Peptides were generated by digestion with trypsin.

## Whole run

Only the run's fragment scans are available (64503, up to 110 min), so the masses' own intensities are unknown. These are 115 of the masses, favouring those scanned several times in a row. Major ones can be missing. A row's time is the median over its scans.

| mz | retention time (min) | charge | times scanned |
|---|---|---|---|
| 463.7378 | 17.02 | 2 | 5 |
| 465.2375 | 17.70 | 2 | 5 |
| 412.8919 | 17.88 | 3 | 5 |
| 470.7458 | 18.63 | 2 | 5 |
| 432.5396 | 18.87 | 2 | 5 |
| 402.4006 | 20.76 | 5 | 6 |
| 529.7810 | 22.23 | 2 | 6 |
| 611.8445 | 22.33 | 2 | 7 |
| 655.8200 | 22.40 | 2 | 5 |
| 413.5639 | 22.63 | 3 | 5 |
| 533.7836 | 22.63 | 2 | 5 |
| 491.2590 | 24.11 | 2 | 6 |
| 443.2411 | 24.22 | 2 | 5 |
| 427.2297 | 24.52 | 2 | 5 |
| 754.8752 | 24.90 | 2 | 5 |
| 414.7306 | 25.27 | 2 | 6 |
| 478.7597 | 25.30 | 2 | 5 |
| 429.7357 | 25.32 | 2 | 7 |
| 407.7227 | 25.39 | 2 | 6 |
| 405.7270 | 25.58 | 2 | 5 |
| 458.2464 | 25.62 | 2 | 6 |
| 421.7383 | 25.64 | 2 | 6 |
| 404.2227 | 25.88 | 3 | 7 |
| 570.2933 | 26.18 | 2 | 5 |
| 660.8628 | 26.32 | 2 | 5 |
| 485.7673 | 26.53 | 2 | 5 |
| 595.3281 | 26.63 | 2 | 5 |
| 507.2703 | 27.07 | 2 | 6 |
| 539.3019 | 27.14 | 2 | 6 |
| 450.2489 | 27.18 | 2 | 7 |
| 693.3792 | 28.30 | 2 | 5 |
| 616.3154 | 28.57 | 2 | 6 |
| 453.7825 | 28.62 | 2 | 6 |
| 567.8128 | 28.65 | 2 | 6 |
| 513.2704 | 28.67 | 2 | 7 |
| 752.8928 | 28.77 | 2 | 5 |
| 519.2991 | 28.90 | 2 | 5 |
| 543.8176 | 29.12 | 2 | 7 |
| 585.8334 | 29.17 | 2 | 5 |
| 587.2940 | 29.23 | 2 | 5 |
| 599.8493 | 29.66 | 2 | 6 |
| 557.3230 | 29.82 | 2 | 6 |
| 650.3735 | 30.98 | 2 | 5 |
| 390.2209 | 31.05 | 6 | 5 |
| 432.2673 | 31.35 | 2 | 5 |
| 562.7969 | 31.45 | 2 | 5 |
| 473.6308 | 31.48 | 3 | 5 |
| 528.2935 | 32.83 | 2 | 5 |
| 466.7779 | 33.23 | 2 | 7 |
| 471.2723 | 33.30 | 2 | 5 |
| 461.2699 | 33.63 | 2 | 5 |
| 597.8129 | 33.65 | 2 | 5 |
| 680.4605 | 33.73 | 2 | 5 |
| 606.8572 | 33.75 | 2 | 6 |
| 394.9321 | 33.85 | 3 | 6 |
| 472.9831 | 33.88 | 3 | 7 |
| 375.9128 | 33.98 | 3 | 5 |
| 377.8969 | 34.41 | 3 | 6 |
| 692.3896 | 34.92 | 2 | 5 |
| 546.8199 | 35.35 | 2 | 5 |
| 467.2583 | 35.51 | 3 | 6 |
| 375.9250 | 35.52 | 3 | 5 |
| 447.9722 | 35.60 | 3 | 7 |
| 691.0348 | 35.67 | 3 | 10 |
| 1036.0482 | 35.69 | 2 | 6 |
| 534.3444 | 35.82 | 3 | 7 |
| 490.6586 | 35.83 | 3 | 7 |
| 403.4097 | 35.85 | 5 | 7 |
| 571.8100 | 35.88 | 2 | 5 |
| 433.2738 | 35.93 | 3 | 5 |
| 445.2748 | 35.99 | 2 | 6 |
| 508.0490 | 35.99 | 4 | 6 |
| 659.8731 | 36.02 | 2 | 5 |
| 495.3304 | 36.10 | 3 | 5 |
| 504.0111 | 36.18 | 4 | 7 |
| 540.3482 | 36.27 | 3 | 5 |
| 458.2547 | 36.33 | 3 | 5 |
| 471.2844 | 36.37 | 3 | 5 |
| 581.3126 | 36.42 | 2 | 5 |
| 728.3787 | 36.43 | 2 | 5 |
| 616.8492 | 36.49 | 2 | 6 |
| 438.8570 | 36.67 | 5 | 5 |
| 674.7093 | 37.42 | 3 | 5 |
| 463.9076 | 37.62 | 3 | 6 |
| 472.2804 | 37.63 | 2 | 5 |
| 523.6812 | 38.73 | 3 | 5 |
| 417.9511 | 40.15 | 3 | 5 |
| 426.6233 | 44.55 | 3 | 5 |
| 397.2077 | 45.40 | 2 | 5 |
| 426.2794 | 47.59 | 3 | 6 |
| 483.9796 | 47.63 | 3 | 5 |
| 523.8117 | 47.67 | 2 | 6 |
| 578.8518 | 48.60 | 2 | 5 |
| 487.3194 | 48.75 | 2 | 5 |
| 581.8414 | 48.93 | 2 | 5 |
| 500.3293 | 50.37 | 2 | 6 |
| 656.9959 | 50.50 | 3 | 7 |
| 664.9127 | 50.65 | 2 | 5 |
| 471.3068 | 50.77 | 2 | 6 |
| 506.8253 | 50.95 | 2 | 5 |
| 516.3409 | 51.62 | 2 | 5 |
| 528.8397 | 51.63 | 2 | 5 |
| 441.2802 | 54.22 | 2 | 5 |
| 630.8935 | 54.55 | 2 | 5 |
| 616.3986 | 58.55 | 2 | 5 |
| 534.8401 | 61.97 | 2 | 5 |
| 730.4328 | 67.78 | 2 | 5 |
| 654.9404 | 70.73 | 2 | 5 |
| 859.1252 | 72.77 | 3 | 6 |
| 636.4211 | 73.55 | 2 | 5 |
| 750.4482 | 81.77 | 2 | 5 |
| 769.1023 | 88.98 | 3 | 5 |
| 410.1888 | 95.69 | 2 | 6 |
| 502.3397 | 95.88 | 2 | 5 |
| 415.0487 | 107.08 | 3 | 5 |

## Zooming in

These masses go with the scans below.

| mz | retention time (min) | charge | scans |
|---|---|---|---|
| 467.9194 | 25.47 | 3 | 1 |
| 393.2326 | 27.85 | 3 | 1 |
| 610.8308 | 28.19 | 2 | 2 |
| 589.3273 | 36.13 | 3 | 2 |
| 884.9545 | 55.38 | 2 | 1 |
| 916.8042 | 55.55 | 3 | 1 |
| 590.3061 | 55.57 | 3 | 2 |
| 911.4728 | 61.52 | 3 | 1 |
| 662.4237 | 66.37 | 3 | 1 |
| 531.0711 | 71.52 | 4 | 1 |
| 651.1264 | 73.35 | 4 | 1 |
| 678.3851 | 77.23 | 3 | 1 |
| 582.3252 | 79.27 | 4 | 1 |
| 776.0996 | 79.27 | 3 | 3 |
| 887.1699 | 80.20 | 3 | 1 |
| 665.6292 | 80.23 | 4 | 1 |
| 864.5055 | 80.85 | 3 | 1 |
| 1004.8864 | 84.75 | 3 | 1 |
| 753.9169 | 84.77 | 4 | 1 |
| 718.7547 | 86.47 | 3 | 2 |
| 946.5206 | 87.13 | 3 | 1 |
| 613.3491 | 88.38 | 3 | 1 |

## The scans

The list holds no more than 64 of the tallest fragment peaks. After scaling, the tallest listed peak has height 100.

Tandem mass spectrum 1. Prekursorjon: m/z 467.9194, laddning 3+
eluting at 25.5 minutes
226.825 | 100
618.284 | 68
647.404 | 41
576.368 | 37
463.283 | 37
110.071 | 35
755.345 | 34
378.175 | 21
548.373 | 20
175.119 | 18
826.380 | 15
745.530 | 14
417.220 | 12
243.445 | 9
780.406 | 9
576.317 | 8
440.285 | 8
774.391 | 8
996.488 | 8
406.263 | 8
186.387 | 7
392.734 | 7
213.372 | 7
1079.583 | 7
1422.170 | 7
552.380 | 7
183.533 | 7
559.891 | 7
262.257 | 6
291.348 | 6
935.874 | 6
First choice: (+304.21)-TGIAHGEQER 0.99
Fragment ions: y1 at 175.119, y5 at 618.284, y6 at 755.345, y6(2+) at 378.175, y7 at 826.380, y9 at 996.488, b1 at 406.263, b2 at 463.283, b3 at 576.368, b4 at 647.404, b5(2+) at 392.734, a3 at 548.373, immonium H at 110.071

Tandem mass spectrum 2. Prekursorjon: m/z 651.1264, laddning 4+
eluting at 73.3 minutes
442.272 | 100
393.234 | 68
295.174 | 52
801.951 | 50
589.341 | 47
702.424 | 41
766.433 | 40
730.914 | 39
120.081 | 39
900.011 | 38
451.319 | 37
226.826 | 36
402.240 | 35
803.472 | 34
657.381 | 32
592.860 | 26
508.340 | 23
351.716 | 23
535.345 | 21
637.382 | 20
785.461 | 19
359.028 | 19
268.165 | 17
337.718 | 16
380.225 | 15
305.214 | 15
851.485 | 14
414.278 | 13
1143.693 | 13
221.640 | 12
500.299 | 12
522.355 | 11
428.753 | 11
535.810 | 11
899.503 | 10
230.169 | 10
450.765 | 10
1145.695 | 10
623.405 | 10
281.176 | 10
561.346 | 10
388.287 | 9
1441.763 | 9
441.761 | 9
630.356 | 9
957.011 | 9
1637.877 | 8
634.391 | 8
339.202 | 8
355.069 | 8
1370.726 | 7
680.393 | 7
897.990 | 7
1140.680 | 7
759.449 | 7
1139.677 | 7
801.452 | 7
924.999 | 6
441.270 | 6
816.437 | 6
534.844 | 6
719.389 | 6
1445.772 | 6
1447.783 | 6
First choice: (+304.21)-HFLTPVAAFEDK(+304.21)EGK(+304.21) 0.99
Fragment ions: y1 at 451.319, y2 at 508.340, y3 at 637.382, y4(2+) at 535.345, y5(2+) at 592.860, y6(2+) at 657.381, y7(2+) at 730.914, y8(2+) at 766.433, y9(2+) at 801.951, y10(2+) at 851.485, y11(2+) at 900.011, b1 at 442.272, b1(2+) at 221.640, b2 at 589.341, b2(2+) at 295.174, b3 at 702.424, b3(2+) at 351.716, b4 at 803.472, b4(2+) at 402.240, b5(2+) at 450.765, b6(2+) at 500.299, b4-H2O at 785.461, b4-H2O(2+) at 393.234, b5-H2O(2+) at 441.761, a1 at 414.278, a2 at 561.346, int(PVA) at 268.165, int(PVAA) at 339.202, immonium F at 120.081, whole tag at 305.214

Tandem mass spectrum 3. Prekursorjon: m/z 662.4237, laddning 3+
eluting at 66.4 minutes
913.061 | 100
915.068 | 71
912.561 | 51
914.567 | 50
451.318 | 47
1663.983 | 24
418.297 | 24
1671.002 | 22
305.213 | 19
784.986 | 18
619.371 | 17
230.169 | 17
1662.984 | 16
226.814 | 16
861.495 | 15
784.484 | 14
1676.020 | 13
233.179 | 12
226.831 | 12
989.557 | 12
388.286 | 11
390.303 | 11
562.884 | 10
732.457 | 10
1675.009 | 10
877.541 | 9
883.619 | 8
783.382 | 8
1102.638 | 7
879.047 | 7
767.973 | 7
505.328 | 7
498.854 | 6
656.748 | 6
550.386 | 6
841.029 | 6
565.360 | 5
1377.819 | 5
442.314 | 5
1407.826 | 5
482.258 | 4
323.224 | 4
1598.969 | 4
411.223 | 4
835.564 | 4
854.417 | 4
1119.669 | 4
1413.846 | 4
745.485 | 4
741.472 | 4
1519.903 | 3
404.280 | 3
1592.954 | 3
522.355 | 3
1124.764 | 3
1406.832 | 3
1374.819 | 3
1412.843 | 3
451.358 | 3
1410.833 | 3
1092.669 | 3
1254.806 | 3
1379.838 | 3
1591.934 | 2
First choice: (+304.21)-ISNLEQLK(+304.21)K(+304.21) 0.99
Fragment ions: y1 at 451.318, y2 at 883.619, y2(2+) at 442.314, y3(2+) at 498.854, y4 at 1124.764, y4(2+) at 562.884, y8(2+) at 784.484, b1 at 418.297, b2 at 505.328, b3 at 619.371, b4 at 732.457, b5 at 861.495, b6 at 989.557, b7 at 1102.638, b8(2+) at 767.973, a1 at 390.303, precursor-NH3(3+) at 656.748, whole tag at 305.213, y8(2+)+i at 784.986

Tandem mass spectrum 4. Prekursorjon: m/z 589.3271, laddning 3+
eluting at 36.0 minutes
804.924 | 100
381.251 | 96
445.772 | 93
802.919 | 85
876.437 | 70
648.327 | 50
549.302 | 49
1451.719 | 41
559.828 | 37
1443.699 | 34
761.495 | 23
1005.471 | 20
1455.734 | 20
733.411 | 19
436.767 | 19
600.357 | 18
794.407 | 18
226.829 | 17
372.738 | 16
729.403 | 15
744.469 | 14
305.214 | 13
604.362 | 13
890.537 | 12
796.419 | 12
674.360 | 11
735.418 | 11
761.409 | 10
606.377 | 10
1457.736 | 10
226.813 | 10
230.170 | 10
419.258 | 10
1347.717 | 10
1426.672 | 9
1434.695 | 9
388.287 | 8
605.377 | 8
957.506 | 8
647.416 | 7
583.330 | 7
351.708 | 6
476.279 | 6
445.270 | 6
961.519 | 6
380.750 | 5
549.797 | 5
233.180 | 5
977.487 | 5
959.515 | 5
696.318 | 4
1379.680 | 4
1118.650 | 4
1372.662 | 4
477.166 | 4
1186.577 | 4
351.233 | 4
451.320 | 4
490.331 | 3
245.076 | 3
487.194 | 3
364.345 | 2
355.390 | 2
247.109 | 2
First choice: (+304.21)-NGGDIDEPGK(+304.21)R 0.99
Fragment ions: y4 at 761.495, y4(2+) at 381.251, y5 at 890.537, y5(2+) at 445.772, y7 at 1118.650, y7(2+) at 559.828, y10 at 1347.717, y10(2+) at 674.360, b1 at 419.258, b2 at 476.279, b4 at 648.327, b5 at 761.409, b6 at 876.437, b7 at 1005.471, y3-NH3 at 647.416, y4-NH3 at 744.469, y4-NH3(2+) at 372.738, y5-H2O(2+) at 436.767, a5 at 733.411, a7 at 977.487, int(DE) at 245.076, int(GK(+304.21)) at 490.331, whole tag at 305.214

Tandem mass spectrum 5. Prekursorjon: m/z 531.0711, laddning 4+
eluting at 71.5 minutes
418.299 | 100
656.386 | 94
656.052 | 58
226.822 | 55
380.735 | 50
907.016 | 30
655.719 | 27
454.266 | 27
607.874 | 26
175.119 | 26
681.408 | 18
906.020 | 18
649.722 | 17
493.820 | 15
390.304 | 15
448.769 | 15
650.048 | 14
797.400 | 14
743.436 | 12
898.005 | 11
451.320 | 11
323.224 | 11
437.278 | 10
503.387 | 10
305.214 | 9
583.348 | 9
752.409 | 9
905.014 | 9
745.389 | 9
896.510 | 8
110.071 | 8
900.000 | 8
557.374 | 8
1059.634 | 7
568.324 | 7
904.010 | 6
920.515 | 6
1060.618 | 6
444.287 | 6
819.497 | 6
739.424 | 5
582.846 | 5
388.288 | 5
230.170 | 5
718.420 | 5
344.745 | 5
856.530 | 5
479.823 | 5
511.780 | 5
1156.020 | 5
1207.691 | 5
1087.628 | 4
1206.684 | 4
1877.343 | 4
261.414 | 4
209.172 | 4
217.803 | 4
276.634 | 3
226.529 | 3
First choice: (+304.21)-RLADLLLDNK(+304.21)ADR 0.99
Fragment ions: y1 at 175.119, y5(2+) at 454.266, y6(2+) at 511.780, y7(2+) at 568.324, y9(2+) at 681.408, b3(2+) at 323.224, b4(2+) at 380.735, b5(2+) at 437.278, b6(2+) at 493.820, b8(2+) at 607.874, b12(3+) at 649.722, b2-NH3 at 557.374, b4-NH3 at 743.436, b9-NH3(2+) at 656.386, whole tag at 305.214

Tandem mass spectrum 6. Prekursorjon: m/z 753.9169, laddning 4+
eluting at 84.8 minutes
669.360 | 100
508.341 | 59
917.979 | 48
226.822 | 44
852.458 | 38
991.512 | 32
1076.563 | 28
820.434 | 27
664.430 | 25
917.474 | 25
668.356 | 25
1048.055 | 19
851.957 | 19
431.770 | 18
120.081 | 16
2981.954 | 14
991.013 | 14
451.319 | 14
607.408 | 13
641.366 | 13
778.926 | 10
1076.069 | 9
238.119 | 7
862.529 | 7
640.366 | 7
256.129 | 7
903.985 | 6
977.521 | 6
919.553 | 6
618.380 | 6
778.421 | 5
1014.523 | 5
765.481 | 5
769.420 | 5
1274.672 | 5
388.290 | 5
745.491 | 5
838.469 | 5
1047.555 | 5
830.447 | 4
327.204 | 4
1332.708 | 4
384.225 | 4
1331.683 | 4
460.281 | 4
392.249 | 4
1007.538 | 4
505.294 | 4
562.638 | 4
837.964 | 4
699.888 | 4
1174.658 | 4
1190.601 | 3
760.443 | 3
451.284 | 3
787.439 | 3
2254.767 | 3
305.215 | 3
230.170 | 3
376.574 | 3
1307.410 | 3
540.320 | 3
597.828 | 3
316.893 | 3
First choice: (+304.21)-AEISDPNRPIGTFMFLGPTGVGK(+304.21) 0.98
Fragment ions: y1 at 451.319, y2 at 508.341, y3 at 607.408, y4 at 664.430, y5 at 765.481, y6 at 862.529, y6(2+) at 431.770, y7 at 919.553, y7(2+) at 460.281, b2 at 505.294, b3 at 618.380, b5 at 820.434, b12(2+) at 778.421, b13(2+) at 851.957, b15(2+) at 991.013, b16(2+) at 1047.555, b17(2+) at 1076.069, b12-H2O(2+) at 769.420, int(GPT-H2O) at 238.119, int(GPT) at 256.129, immonium F at 120.081, whole tag at 305.215, b12(2+)+i at 778.926, b13(2+)+i at 852.458, b15(2+)+i at 991.512

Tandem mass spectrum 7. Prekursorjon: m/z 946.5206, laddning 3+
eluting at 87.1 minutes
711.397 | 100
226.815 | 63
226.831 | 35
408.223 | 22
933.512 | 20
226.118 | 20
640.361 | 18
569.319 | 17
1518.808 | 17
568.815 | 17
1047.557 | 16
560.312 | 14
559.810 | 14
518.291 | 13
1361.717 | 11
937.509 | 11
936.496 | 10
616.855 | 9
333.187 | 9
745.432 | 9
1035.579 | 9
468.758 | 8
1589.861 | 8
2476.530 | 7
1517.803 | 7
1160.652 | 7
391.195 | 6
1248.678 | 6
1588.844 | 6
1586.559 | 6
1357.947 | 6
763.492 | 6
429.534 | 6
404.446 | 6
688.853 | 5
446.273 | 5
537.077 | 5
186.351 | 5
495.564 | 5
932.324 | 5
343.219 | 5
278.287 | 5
First choice: (+304.21)-TYAAPQVTLAGVNSINPLYNLSAR 0.99
Fragment ions: y3 at 333.187, y4 at 446.273, y5 at 560.312, y8 at 933.512, y9 at 1047.557, y10 at 1160.652, y12 at 1361.717, y14 at 1517.803, y15 at 1588.844, b2 at 569.319, b3 at 640.361, b4 at 711.397, b7 at 1035.579, int(PQ) at 226.118, int(LYN) at 391.195, y15+i at 1589.861

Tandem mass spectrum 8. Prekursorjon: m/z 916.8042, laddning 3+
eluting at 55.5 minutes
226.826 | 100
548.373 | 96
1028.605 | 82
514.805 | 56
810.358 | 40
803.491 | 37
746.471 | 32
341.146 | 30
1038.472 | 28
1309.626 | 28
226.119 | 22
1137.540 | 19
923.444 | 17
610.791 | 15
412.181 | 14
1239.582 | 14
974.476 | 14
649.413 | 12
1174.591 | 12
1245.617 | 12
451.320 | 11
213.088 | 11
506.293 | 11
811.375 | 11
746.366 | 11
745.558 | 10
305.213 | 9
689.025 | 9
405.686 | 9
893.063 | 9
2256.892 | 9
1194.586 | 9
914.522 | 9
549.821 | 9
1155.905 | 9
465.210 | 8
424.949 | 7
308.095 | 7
First choice: (+304.21)-GM(+15.99)EGDIDVTAPDQAPQGPTPK(+304.21) 0.99
Fragment ions: y1 at 451.320, y2 at 548.373, y3 at 649.413, y4 at 746.471, y5 at 803.491, y7 at 1028.605, y7(2+) at 514.805, b5 at 810.358, b6 at 923.444, b7 at 1038.472, b8 at 1137.540, b10 at 1309.626, y6-NH3 at 914.522, y7-NH3(2+) at 506.293, b5-CH4SO at 746.366, b7-CH4SO at 974.476, b9-CH4SO at 1174.591, int(PD) at 213.088, int(PQ) at 226.119, int(PDQ) at 341.146, int(APDQ) at 412.181, whole tag at 305.213

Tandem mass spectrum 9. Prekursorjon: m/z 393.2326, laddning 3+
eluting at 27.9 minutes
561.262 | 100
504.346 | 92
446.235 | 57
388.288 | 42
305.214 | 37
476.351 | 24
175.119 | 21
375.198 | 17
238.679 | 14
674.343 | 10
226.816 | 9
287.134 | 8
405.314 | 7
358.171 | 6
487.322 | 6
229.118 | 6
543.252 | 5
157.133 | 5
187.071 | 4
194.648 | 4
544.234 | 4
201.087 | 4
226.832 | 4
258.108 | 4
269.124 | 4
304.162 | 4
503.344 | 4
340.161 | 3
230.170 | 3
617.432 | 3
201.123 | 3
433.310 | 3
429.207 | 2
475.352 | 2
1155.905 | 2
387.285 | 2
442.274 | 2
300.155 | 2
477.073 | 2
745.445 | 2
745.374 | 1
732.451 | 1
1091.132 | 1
First choice: K(+304.21)AIDAAER 0.90 / (+304.21)-KAIDAAER 0.10
The peaks do not settle the modification site.
Fragment ions, taking the likeliest candidate: y1 at 175.119, y2 at 304.162, y3 at 375.198, y4 at 446.235, y5 at 561.262, y6 at 674.343, b2 at 504.346, b3 at 617.432, b4 at 732.451, y2-NH3 at 287.134, y3-NH3 at 358.171, y4-NH3 at 429.207, y5-H2O at 543.252, y5-NH3 at 544.234, b2-NH3 at 487.322, a1 at 405.314, a2 at 476.351, int(DA) at 187.071, int(AE) at 201.087, int(ID-CO) at 201.123, int(ID) at 229.118, int(DAA) at 258.108, int(AID) at 300.155, whole tag at 305.214

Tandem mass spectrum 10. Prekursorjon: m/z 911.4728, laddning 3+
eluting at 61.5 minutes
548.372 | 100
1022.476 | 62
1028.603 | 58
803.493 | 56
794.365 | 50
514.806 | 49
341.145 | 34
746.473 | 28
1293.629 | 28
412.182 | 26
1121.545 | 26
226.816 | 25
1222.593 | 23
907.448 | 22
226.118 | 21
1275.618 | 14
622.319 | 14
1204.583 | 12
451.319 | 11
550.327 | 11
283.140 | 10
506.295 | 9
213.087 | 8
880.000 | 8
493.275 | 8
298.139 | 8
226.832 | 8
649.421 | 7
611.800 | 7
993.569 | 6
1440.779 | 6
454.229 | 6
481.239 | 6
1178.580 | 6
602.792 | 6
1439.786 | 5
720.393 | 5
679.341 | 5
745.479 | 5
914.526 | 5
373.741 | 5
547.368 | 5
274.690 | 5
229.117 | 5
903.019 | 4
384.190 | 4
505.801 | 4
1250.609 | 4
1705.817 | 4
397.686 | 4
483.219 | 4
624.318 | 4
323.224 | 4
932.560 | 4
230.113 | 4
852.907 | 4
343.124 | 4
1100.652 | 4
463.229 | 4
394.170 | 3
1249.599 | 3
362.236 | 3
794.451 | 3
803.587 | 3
Compared with scan 8, the neutral mass is about 15.99 Da lighter. The peaks in common include scan 8's y1, y2, y3, y4, y5, y7 and y7(2+). Moved by the same mass: scan 8's b5 to 794.365, b6 to 907.448, b7 to 1022.476, b8 to 1121.545, b10 to 1293.629.
First choice: (+304.21)-GMEGDIDVTAPDQAPQGPTPK(+304.21) 0.99
Fragment ions: y1 at 451.319, y2 at 548.372, y2(2+) at 274.690, y3 at 649.421, y4 at 746.473, y4(2+) at 373.741, y5 at 803.493, y7 at 1028.603, y7(2+) at 514.806, y8(2+) at 550.327, y11 at 1439.786, y11(2+) at 720.393, b1 at 362.236, b2 at 493.275, b3 at 622.319, b4 at 679.341, b5 at 794.365, b6 at 907.448, b7 at 1022.476, b8 at 1121.545, b9 at 1222.593, b10 at 1293.629, y6-NH3 at 914.526, y7-H2O(2+) at 505.801, y7-NH3(2+) at 506.295, b9-H2O at 1204.583, b10-H2O at 1275.618, int(PD) at 213.087, int(PQ) at 226.118, int(DI) at 229.117, int(PQG) at 283.140, int(PDQ) at 341.145, int(QGPT) at 384.190, int(APDQ) at 412.182, int(PQGPT) at 481.239, y11+i at 1440.779

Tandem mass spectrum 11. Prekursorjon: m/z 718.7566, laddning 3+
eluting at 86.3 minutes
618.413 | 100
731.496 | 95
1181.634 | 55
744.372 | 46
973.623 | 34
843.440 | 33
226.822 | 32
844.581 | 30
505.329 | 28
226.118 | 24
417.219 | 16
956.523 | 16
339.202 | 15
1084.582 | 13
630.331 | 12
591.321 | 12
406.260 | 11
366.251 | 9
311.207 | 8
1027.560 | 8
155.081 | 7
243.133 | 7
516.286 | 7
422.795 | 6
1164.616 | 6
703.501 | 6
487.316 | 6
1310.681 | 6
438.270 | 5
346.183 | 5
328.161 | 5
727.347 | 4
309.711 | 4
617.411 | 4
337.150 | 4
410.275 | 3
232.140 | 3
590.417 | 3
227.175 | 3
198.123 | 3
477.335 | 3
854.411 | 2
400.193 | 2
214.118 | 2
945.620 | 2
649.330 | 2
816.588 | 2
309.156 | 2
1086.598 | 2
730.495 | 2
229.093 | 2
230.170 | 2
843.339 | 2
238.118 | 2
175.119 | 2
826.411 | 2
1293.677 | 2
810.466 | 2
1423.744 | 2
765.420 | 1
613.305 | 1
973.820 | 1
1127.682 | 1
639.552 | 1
First choice: (+304.21)-TVLILEPGALVNNVANGR 0.99
Fragment ions: y1 at 175.119, y2 at 232.140, y3 at 346.183, y4 at 417.219, y5 at 516.286, y6 at 630.331, y7 at 744.372, y8 at 843.440, y9 at 956.523, y10 at 1027.560, y11 at 1084.582, y12 at 1181.634, y12(2+) at 591.321, y13 at 1310.681, b1 at 406.260, b2 at 505.329, b3 at 618.413, b4 at 731.496, b5 at 844.581, b6 at 973.623, y4-NH3 at 400.193, y6-NH3 at 613.305, y7-NH3 at 727.347, y8-NH3 at 826.411, y12-NH3 at 1164.616, b2-H2O at 487.316, a2 at 477.335, a3 at 590.417, a4 at 703.501, a5 at 816.588, a6 at 945.620, int(PG) at 155.081, int(VN) at 214.118, int(PGA) at 226.118, int(LI) at 227.175, int(NN) at 229.093, int(LE) at 243.133, int(VNN) at 328.161, int(PGAL) at 339.202, int(PGALV) at 438.270

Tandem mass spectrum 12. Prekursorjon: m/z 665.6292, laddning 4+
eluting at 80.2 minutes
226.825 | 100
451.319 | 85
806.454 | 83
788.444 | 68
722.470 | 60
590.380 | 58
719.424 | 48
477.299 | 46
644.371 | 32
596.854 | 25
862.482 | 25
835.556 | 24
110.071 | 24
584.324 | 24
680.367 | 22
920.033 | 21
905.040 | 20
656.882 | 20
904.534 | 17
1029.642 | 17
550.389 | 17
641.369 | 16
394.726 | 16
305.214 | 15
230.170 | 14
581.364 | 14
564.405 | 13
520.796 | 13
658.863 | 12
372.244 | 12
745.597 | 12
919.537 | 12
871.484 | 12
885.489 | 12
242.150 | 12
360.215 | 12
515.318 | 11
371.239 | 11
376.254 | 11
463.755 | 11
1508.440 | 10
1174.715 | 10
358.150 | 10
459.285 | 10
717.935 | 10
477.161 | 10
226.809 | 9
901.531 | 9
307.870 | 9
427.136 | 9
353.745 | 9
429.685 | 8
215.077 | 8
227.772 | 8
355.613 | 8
First choice: (+304.21)-ATIESIQSGLYYGHLGTIK(+304.21) 0.99
Fragment ions: y1 at 451.319, y2 at 564.405, y4 at 722.470, y5 at 835.556, y7 at 1029.642, y7(2+) at 515.318, y8(2+) at 596.854, b1 at 376.254, b2 at 477.299, b3 at 590.380, b4 at 719.424, b5 at 806.454, b6 at 919.537, y13-NH3(2+) at 862.482, b2-H2O at 459.285, b5-H2O at 788.444, b6-H2O at 901.531, int(IQ) at 242.150, int(YGH) at 358.150, immonium H at 110.071, whole tag at 305.214

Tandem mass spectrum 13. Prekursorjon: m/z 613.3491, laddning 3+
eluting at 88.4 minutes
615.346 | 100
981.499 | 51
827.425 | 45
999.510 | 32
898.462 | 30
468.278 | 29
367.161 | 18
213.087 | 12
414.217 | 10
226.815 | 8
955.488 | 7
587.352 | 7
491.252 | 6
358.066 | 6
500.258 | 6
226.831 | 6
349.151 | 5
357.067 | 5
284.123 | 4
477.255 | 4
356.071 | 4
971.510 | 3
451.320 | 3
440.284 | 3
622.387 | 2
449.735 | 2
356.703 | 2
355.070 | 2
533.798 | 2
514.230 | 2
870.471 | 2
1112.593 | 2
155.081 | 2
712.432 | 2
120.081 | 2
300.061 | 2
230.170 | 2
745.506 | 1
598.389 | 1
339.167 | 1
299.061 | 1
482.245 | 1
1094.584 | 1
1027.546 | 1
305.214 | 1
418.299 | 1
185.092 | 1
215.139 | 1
First choice: (+304.21)-LGFFEEVNFK(+304.21) 0.90
Fragment ions: y1 at 451.320, y2 at 598.389, y3 at 712.432, b1 at 418.299, b3 at 622.387, b6 at 1027.546, immonium F at 120.081, whole tag at 305.214

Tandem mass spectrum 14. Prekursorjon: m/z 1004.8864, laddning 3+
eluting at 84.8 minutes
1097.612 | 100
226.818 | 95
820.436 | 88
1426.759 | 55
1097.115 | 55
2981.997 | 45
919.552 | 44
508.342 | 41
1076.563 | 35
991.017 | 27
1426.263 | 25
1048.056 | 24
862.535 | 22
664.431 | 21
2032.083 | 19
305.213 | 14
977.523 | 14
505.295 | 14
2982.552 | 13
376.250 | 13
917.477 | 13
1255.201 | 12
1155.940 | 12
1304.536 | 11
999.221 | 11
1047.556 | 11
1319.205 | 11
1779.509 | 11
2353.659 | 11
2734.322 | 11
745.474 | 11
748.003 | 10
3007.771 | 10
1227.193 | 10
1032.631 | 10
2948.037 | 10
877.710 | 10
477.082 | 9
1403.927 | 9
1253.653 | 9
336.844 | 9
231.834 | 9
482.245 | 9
The same neutral mass as scan 6, in a different charge state and at about the same time. Shared peaks include that scan's b2, b5, b15(2+), b16(2+), y2, y4, y6 and y7.
First choice: (+304.21)-AEISDPNRPIGTFMFLGPTGVGK(+304.21) 0.90
Fragment ions: y2 at 508.342, y4 at 664.431, y6 at 862.535, y7 at 919.552, y8 at 1032.631, y18(2+) at 1097.115, y22(2+) at 1319.205, b1 at 376.250, b2 at 505.295, b5 at 820.436, b15(2+) at 991.017, b16(2+) at 1047.556, precursor-NH3(3+) at 999.221, whole tag at 305.213, b16(2+)+i at 1048.056, y18(2+)+i at 1097.612

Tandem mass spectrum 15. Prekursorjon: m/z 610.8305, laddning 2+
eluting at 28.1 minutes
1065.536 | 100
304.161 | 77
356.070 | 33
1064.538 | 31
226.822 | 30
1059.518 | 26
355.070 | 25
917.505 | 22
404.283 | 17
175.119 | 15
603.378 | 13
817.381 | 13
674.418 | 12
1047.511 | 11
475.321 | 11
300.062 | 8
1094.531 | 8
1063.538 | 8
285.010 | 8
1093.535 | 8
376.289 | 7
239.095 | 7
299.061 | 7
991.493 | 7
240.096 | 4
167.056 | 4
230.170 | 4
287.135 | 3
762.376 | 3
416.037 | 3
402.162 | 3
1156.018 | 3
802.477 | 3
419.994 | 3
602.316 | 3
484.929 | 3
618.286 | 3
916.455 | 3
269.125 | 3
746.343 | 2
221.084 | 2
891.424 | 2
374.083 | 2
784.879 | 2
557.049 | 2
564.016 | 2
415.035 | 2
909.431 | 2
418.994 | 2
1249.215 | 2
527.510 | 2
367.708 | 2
First choice: (+304.21)-VAQAQDER 0.99
Fragment ions: y1 at 175.119, y2 at 304.161, y5 at 618.286, y6 at 746.343, y7 at 817.381, b1 at 404.283, b2 at 475.321, b3 at 603.378, b4 at 674.418, b5 at 802.477, b6 at 917.505, y2-NH3 at 287.135, y3-NH3 at 402.162, a1 at 376.289, precursor-NH3(2+) at 602.316

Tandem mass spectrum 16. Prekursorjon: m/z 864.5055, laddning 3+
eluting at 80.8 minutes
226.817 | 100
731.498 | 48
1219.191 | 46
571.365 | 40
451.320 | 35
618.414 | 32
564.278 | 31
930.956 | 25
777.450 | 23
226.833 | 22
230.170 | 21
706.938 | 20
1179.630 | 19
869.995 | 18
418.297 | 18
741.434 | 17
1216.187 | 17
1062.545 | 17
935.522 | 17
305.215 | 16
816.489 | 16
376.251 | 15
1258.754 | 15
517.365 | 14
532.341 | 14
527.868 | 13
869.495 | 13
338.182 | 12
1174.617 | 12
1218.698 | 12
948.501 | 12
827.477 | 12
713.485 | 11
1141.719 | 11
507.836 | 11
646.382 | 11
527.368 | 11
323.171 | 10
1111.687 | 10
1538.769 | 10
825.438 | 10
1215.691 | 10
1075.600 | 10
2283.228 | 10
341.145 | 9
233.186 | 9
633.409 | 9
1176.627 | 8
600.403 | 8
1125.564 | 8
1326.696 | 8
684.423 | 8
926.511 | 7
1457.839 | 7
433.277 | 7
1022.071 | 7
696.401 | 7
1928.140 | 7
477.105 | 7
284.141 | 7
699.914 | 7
First choice: (+304.21)-AGVNGLFTDFPDK(+304.21)AVK(+304.21) 0.99
Fragment ions: y1 at 451.320, y4(2+) at 527.368, y6(2+) at 633.409, y7(2+) at 706.938, b1 at 376.251, b2 at 433.277, b3 at 532.341, b4 at 646.382, b6 at 816.489, b9 at 1179.630, b10 at 1326.696, b12 at 1538.769, y13-NH3(2+) at 1022.071, whole tag at 305.215, y4(2+)+i at 527.868
Apparently also in the isolation window: (+304.21)-LVTLPPQPWEHYENMK(+304.21), charge 3, m/z 864.14; its peaks: b2 at 517.365, b3 at 618.414, y3 at 696.401, b4 at 731.498, y6 at 1125.564

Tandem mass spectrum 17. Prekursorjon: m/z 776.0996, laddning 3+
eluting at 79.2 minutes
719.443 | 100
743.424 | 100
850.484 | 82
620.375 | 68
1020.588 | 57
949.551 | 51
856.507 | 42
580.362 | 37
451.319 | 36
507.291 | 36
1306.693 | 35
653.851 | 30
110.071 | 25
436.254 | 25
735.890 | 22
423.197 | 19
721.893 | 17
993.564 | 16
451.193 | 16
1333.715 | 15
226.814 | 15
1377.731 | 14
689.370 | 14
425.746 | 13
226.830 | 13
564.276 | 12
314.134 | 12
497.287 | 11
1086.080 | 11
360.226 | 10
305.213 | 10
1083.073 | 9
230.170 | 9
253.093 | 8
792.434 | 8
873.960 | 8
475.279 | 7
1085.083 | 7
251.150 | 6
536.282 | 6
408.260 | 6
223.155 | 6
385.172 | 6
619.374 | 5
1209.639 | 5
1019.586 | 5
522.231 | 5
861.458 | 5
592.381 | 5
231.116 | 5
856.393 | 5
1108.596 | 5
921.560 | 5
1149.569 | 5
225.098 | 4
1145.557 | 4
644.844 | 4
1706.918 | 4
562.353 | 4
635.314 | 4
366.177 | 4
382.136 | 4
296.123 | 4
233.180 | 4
First choice: (+304.21)-MAIVMVAPTDHLYEK(+304.21) 0.99
Fragment ions: y1 at 451.319, y2 at 580.362, y3 at 743.424, y4 at 856.507, y5 at 993.564, y5(2+) at 497.287, y6 at 1108.596, y7 at 1209.639, y8 at 1306.693, y8(2+) at 653.851, y9 at 1377.731, y9(2+) at 689.370, y12 at 1706.918, b1 at 436.254, b2 at 507.291, b3 at 620.375, b4 at 719.443, b5 at 850.484, b6 at 949.551, b7 at 1020.588, b10 at 1333.715, b11(2+) at 735.890, b12(2+) at 792.434, b13(2+) at 873.960, y2-H2O at 562.353, y8-H2O(2+) at 644.844, a1 at 408.260, a3 at 592.381, a6 at 921.560, int(HL-CO) at 223.155, int(DH-CO) at 225.098, int(VM) at 231.116, int(HL) at 251.150, int(DH) at 253.093, int(PTD-H2O) at 296.123, int(PTD) at 314.134, int(DHL) at 366.177, int(APTD) at 385.172, int(PTDH) at 451.193, int(PTDHL) at 564.276, immonium H at 110.071, whole tag at 305.213

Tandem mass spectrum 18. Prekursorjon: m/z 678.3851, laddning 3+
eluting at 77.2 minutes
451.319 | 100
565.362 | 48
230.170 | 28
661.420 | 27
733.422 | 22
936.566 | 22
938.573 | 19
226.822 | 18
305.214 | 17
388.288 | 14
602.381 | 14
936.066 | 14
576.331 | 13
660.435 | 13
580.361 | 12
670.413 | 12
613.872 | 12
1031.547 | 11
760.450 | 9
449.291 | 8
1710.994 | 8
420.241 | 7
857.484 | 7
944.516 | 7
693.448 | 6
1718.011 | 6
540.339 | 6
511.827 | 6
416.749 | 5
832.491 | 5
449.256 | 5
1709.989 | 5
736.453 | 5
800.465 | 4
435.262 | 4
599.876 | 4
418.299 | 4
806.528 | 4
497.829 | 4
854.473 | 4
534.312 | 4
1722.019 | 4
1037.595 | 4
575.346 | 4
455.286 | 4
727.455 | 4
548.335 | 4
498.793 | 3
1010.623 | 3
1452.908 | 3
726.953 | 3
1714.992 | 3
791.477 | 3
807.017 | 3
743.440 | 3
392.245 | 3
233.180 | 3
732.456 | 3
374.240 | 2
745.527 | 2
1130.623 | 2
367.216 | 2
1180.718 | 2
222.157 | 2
First choice: (+304.21)-SPLMVAVSSGGTSPVLAR 0.90
Fragment ions: y7 at 743.440, y8 at 800.465, y9 at 857.484, y10 at 944.516, y11 at 1031.547, y12 at 1130.623, b1 at 392.245, b3 at 602.381, b4 at 733.422, b5 at 832.491, y9-H2O(2+) at 420.241, whole tag at 305.214
Apparently also in the isolation window: (+304.21)-DK(+304.21)GIGFLIEK(+304.21), charge 3, m/z 678.09; its peaks: y1 at 451.319, y2 at 580.361, y3 at 693.448, y4 at 806.528, y6 at 1010.623, y8 at 1180.718, b8 at 1452.908

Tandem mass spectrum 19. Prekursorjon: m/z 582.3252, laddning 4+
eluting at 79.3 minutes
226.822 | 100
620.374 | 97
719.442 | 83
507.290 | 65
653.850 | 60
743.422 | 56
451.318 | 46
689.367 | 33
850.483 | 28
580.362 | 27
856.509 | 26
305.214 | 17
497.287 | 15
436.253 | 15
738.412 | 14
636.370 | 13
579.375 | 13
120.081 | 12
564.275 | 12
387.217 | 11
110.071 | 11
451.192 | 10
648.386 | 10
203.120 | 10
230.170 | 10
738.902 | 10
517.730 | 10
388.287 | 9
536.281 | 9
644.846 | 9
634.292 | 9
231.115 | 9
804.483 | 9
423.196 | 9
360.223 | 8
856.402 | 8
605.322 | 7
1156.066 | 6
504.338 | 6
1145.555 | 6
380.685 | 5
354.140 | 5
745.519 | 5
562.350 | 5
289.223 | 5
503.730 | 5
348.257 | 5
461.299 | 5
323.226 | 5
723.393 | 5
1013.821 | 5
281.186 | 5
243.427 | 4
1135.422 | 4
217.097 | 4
The same neutral mass as scan 17, at another charge and at about the same time. Recurring here: scan 17's b5, y1, y2, y3, y4, y5(2+), y8(2+) and y9(2+).
First choice: (+304.21)-MAIVMVAPTDHLYEK(+304.21) 0.99
Fragment ions: y1 at 451.318, y2 at 580.362, y3 at 743.422, y4 at 856.509, y5(2+) at 497.287, y7(2+) at 605.322, y8(2+) at 653.850, y9(2+) at 689.367, y10(2+) at 738.902, b1 at 436.253, b2 at 507.290, b3 at 620.374, b4 at 719.442, b5 at 850.483, y2-H2O at 562.350, y8-H2O(2+) at 644.846, int(VM-CO) at 203.120, int(VM) at 231.115, int(TDH) at 354.140, int(PTDH) at 451.192, int(PTDHL) at 564.275, immonium H at 110.071, whole tag at 305.214

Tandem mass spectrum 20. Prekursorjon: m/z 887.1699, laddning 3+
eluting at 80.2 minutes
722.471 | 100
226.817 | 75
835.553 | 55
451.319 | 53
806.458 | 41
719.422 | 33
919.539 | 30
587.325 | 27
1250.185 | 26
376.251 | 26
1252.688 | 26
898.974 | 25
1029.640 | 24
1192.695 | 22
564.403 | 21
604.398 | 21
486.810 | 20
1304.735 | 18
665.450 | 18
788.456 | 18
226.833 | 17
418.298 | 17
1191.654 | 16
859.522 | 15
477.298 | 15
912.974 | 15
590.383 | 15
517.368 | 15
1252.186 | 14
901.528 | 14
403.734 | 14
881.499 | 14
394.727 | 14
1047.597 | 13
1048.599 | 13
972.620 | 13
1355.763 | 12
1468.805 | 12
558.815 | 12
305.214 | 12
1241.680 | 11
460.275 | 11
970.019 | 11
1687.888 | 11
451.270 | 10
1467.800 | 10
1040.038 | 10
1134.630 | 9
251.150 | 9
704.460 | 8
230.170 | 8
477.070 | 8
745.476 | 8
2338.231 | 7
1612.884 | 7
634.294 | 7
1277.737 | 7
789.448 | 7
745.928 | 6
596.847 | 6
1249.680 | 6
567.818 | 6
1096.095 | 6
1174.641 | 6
The same neutral mass as scan 12, in a different charge state and at about the same time. The peaks in common include scan 12's b5, b6, y1, y2, y4, y5, y7 and y8(2+).
First choice: (+304.21)-ATIESIQSGLYYGHLGTIK(+304.21) 0.99
Fragment ions: y1 at 451.319, y2 at 564.403, y3 at 665.450, y4 at 722.471, y5 at 835.553, y6 at 972.620, y6(2+) at 486.810, y7 at 1029.640, y8 at 1192.695, y8(2+) at 596.847, y9 at 1355.763, b1 at 376.251, b2 at 477.298, b3 at 590.383, b4 at 719.422, b5 at 806.458, b6 at 919.539, b7 at 1047.597, b8 at 1134.630, b9 at 1191.654, b10 at 1304.735, b11 at 1467.800, b13 at 1687.888, b14(2+) at 912.974, y4-H2O at 704.460, b6-H2O at 901.528, b17-NH3(2+) at 1040.038, b18-H2O(2+) at 1096.095, precursor-NH3(3+) at 881.499, int(HL) at 251.150, whole tag at 305.214, b7+i at 1048.599, b11+i at 1468.805

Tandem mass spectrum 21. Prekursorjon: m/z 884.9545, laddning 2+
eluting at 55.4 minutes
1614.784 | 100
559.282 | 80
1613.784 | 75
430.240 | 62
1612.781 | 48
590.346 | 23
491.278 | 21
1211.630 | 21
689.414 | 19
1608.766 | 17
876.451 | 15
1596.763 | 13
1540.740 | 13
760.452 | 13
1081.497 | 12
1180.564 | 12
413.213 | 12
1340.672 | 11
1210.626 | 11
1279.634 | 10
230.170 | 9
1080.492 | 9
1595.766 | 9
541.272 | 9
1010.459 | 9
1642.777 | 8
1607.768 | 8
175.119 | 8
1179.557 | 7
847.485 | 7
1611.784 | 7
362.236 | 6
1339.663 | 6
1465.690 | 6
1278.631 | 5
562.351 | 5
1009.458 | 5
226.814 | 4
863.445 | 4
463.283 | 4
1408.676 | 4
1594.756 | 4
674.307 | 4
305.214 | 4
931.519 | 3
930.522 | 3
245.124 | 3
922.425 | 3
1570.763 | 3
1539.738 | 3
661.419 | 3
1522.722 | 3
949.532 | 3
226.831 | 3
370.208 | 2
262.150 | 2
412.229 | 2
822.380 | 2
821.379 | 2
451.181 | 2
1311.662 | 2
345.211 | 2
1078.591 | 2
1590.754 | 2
First choice: (+304.21)-GEVVASTFDEPASR 0.99
Fragment ions: y1 at 175.119, y2 at 262.150, y4 at 430.240, y5 at 559.282, y6 at 674.307, y7 at 821.379, y8 at 922.425, y9 at 1009.458, y10 at 1080.492, y11 at 1179.557, y12 at 1278.631, b1 at 362.236, b2 at 491.278, b3 at 590.346, b4 at 689.414, b5 at 760.452, b6 at 847.485, b9 at 1210.626, b10 at 1339.663, y2-NH3 at 245.124, y4-H2O at 412.229, y4-NH3 at 413.213, y5-H2O at 541.272, b7-H2O at 930.522, a2 at 463.283, a3 at 562.351, a4 at 661.419, int(STFD) at 451.181, whole tag at 305.214, b7-H2O+i at 931.519, y10+i at 1081.497

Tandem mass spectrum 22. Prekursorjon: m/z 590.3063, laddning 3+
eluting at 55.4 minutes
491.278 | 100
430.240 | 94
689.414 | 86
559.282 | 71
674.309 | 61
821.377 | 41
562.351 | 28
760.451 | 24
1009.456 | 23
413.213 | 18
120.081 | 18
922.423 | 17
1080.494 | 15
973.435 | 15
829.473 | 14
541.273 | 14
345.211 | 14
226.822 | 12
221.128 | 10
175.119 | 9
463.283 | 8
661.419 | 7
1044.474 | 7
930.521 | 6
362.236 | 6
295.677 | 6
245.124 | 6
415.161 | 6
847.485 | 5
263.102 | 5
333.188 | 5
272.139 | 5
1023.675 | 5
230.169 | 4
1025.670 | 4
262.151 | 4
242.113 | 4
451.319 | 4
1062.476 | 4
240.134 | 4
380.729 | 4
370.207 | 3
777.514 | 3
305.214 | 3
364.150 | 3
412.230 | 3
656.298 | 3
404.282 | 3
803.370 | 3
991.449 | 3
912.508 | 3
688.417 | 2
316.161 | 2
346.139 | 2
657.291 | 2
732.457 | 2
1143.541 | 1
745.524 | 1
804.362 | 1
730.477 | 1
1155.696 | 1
The same neutral mass as scan 21, in a different charge state and at about the same time. Recurring here: that scan's y2, y4, y5, y6, y7, y8, y9 and y10.
First choice: (+304.21)-GEVVASTFDEPASR 0.99
Fragment ions: y1 at 175.119, y2 at 262.151, y3 at 333.188, y4 at 430.240, y5 at 559.282, y6 at 674.309, y7 at 821.377, y8 at 922.423, y9 at 1009.456, y10 at 1080.494, b1 at 362.236, b2 at 491.278, b4 at 689.414, b5 at 760.451, b6 at 847.485, y2-NH3 at 245.124, y3-NH3 at 316.161, y4-H2O at 412.230, y4-NH3 at 413.213, y5-H2O at 541.273, y6-H2O at 656.298, y7-H2O at 803.370, y9-H2O at 991.449, y10-H2O at 1062.476, b6-H2O at 829.473, b7-H2O at 930.521, a2 at 463.283, a3 at 562.351, a4 at 661.419, a5 at 732.457, int(FD) at 263.102, int(TFD-H2O) at 346.139, int(TFD) at 364.150, immonium F at 120.081, whole tag at 305.214

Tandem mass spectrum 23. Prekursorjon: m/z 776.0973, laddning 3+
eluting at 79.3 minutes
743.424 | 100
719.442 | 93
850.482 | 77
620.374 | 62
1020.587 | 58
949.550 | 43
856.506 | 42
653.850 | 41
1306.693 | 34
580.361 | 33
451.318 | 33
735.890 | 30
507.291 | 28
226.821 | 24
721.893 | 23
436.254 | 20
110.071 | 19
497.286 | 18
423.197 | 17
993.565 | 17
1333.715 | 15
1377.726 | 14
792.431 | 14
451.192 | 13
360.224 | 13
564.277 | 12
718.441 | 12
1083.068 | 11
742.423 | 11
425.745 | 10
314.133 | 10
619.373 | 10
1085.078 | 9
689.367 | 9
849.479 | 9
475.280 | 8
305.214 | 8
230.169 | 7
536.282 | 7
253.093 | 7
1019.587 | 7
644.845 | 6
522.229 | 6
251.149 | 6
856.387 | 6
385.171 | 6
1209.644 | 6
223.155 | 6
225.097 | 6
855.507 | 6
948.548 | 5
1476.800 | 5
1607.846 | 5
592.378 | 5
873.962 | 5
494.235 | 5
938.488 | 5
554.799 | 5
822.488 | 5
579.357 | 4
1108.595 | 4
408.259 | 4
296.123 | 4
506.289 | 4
The same neutral mass as scan 19, in a different charge state and at about the same time. Shared peaks include scan 19's b5, y1, y2, y3, y4, y5(2+), y8(2+) and y9(2+).
First choice: (+304.21)-MAIVMVAPTDHLYEK(+304.21) 0.99
Fragment ions: y1 at 451.318, y2 at 580.361, y3 at 743.424, y4 at 856.506, y5 at 993.565, y5(2+) at 497.286, y6 at 1108.595, y6(2+) at 554.799, y7 at 1209.644, y8 at 1306.693, y8(2+) at 653.850, y9 at 1377.726, y9(2+) at 689.367, y10 at 1476.800, y11 at 1607.846, b1 at 436.254, b2 at 507.291, b3 at 620.374, b4 at 719.442, b5 at 850.482, b6 at 949.550, b7 at 1020.587, b10 at 1333.715, b11(2+) at 735.890, b12(2+) at 792.431, b13(2+) at 873.962, b14(2+) at 938.488, y8-H2O(2+) at 644.845, a1 at 408.259, a3 at 592.378, a5 at 822.488, int(HL-CO) at 223.155, int(DH-CO) at 225.097, int(HL) at 251.149, int(DH) at 253.093, int(PTD-H2O) at 296.123, int(PTD) at 314.133, int(APTD) at 385.171, int(PTDH) at 451.192, int(PTDHL) at 564.277, immonium H at 110.071, whole tag at 305.214

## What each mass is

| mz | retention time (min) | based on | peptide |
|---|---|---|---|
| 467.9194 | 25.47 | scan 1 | (+304.21)-TGIAHGEQER |
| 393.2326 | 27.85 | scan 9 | K(+304.21)AIDAAER (site uncertain) |
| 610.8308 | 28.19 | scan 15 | (+304.21)-VAQAQDER |
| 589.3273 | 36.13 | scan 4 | (+304.21)-NGGDIDEPGK(+304.21)R |
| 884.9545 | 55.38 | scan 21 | (+304.21)-GEVVASTFDEPASR |
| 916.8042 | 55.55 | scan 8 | (+304.21)-GM(+15.99)EGDIDVTAPDQAPQGPTPK(+304.21) |
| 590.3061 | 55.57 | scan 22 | (+304.21)-GEVVASTFDEPASR |
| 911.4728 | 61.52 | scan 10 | (+304.21)-GMEGDIDVTAPDQAPQGPTPK(+304.21) |
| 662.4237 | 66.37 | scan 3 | (+304.21)-ISNLEQLK(+304.21)K(+304.21) |
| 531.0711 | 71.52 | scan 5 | (+304.21)-RLADLLLDNK(+304.21)ADR |
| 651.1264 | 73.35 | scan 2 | (+304.21)-HFLTPVAAFEDK(+304.21)EGK(+304.21) |
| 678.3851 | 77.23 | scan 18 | (+304.21)-SPLMVAVSSGGTSPVLAR |
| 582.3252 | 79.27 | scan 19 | (+304.21)-MAIVMVAPTDHLYEK(+304.21) |
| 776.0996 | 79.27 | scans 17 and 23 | (+304.21)-MAIVMVAPTDHLYEK(+304.21) |
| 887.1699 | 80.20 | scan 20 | (+304.21)-ATIESIQSGLYYGHLGTIK(+304.21) |
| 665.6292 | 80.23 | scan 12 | (+304.21)-ATIESIQSGLYYGHLGTIK(+304.21) |
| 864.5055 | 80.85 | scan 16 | (+304.21)-AGVNGLFTDFPDK(+304.21)AVK(+304.21) |
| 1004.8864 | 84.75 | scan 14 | (+304.21)-AEISDPNRPIGTFMFLGPTGVGK(+304.21) |
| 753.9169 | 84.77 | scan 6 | (+304.21)-AEISDPNRPIGTFMFLGPTGVGK(+304.21) |
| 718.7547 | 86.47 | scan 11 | (+304.21)-TVLILEPGALVNNVANGR |
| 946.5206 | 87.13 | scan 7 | (+304.21)-TYAAPQVTLAGVNSINPLYNLSAR |
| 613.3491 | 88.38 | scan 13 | (+304.21)-LGFFEEVNFK(+304.21) |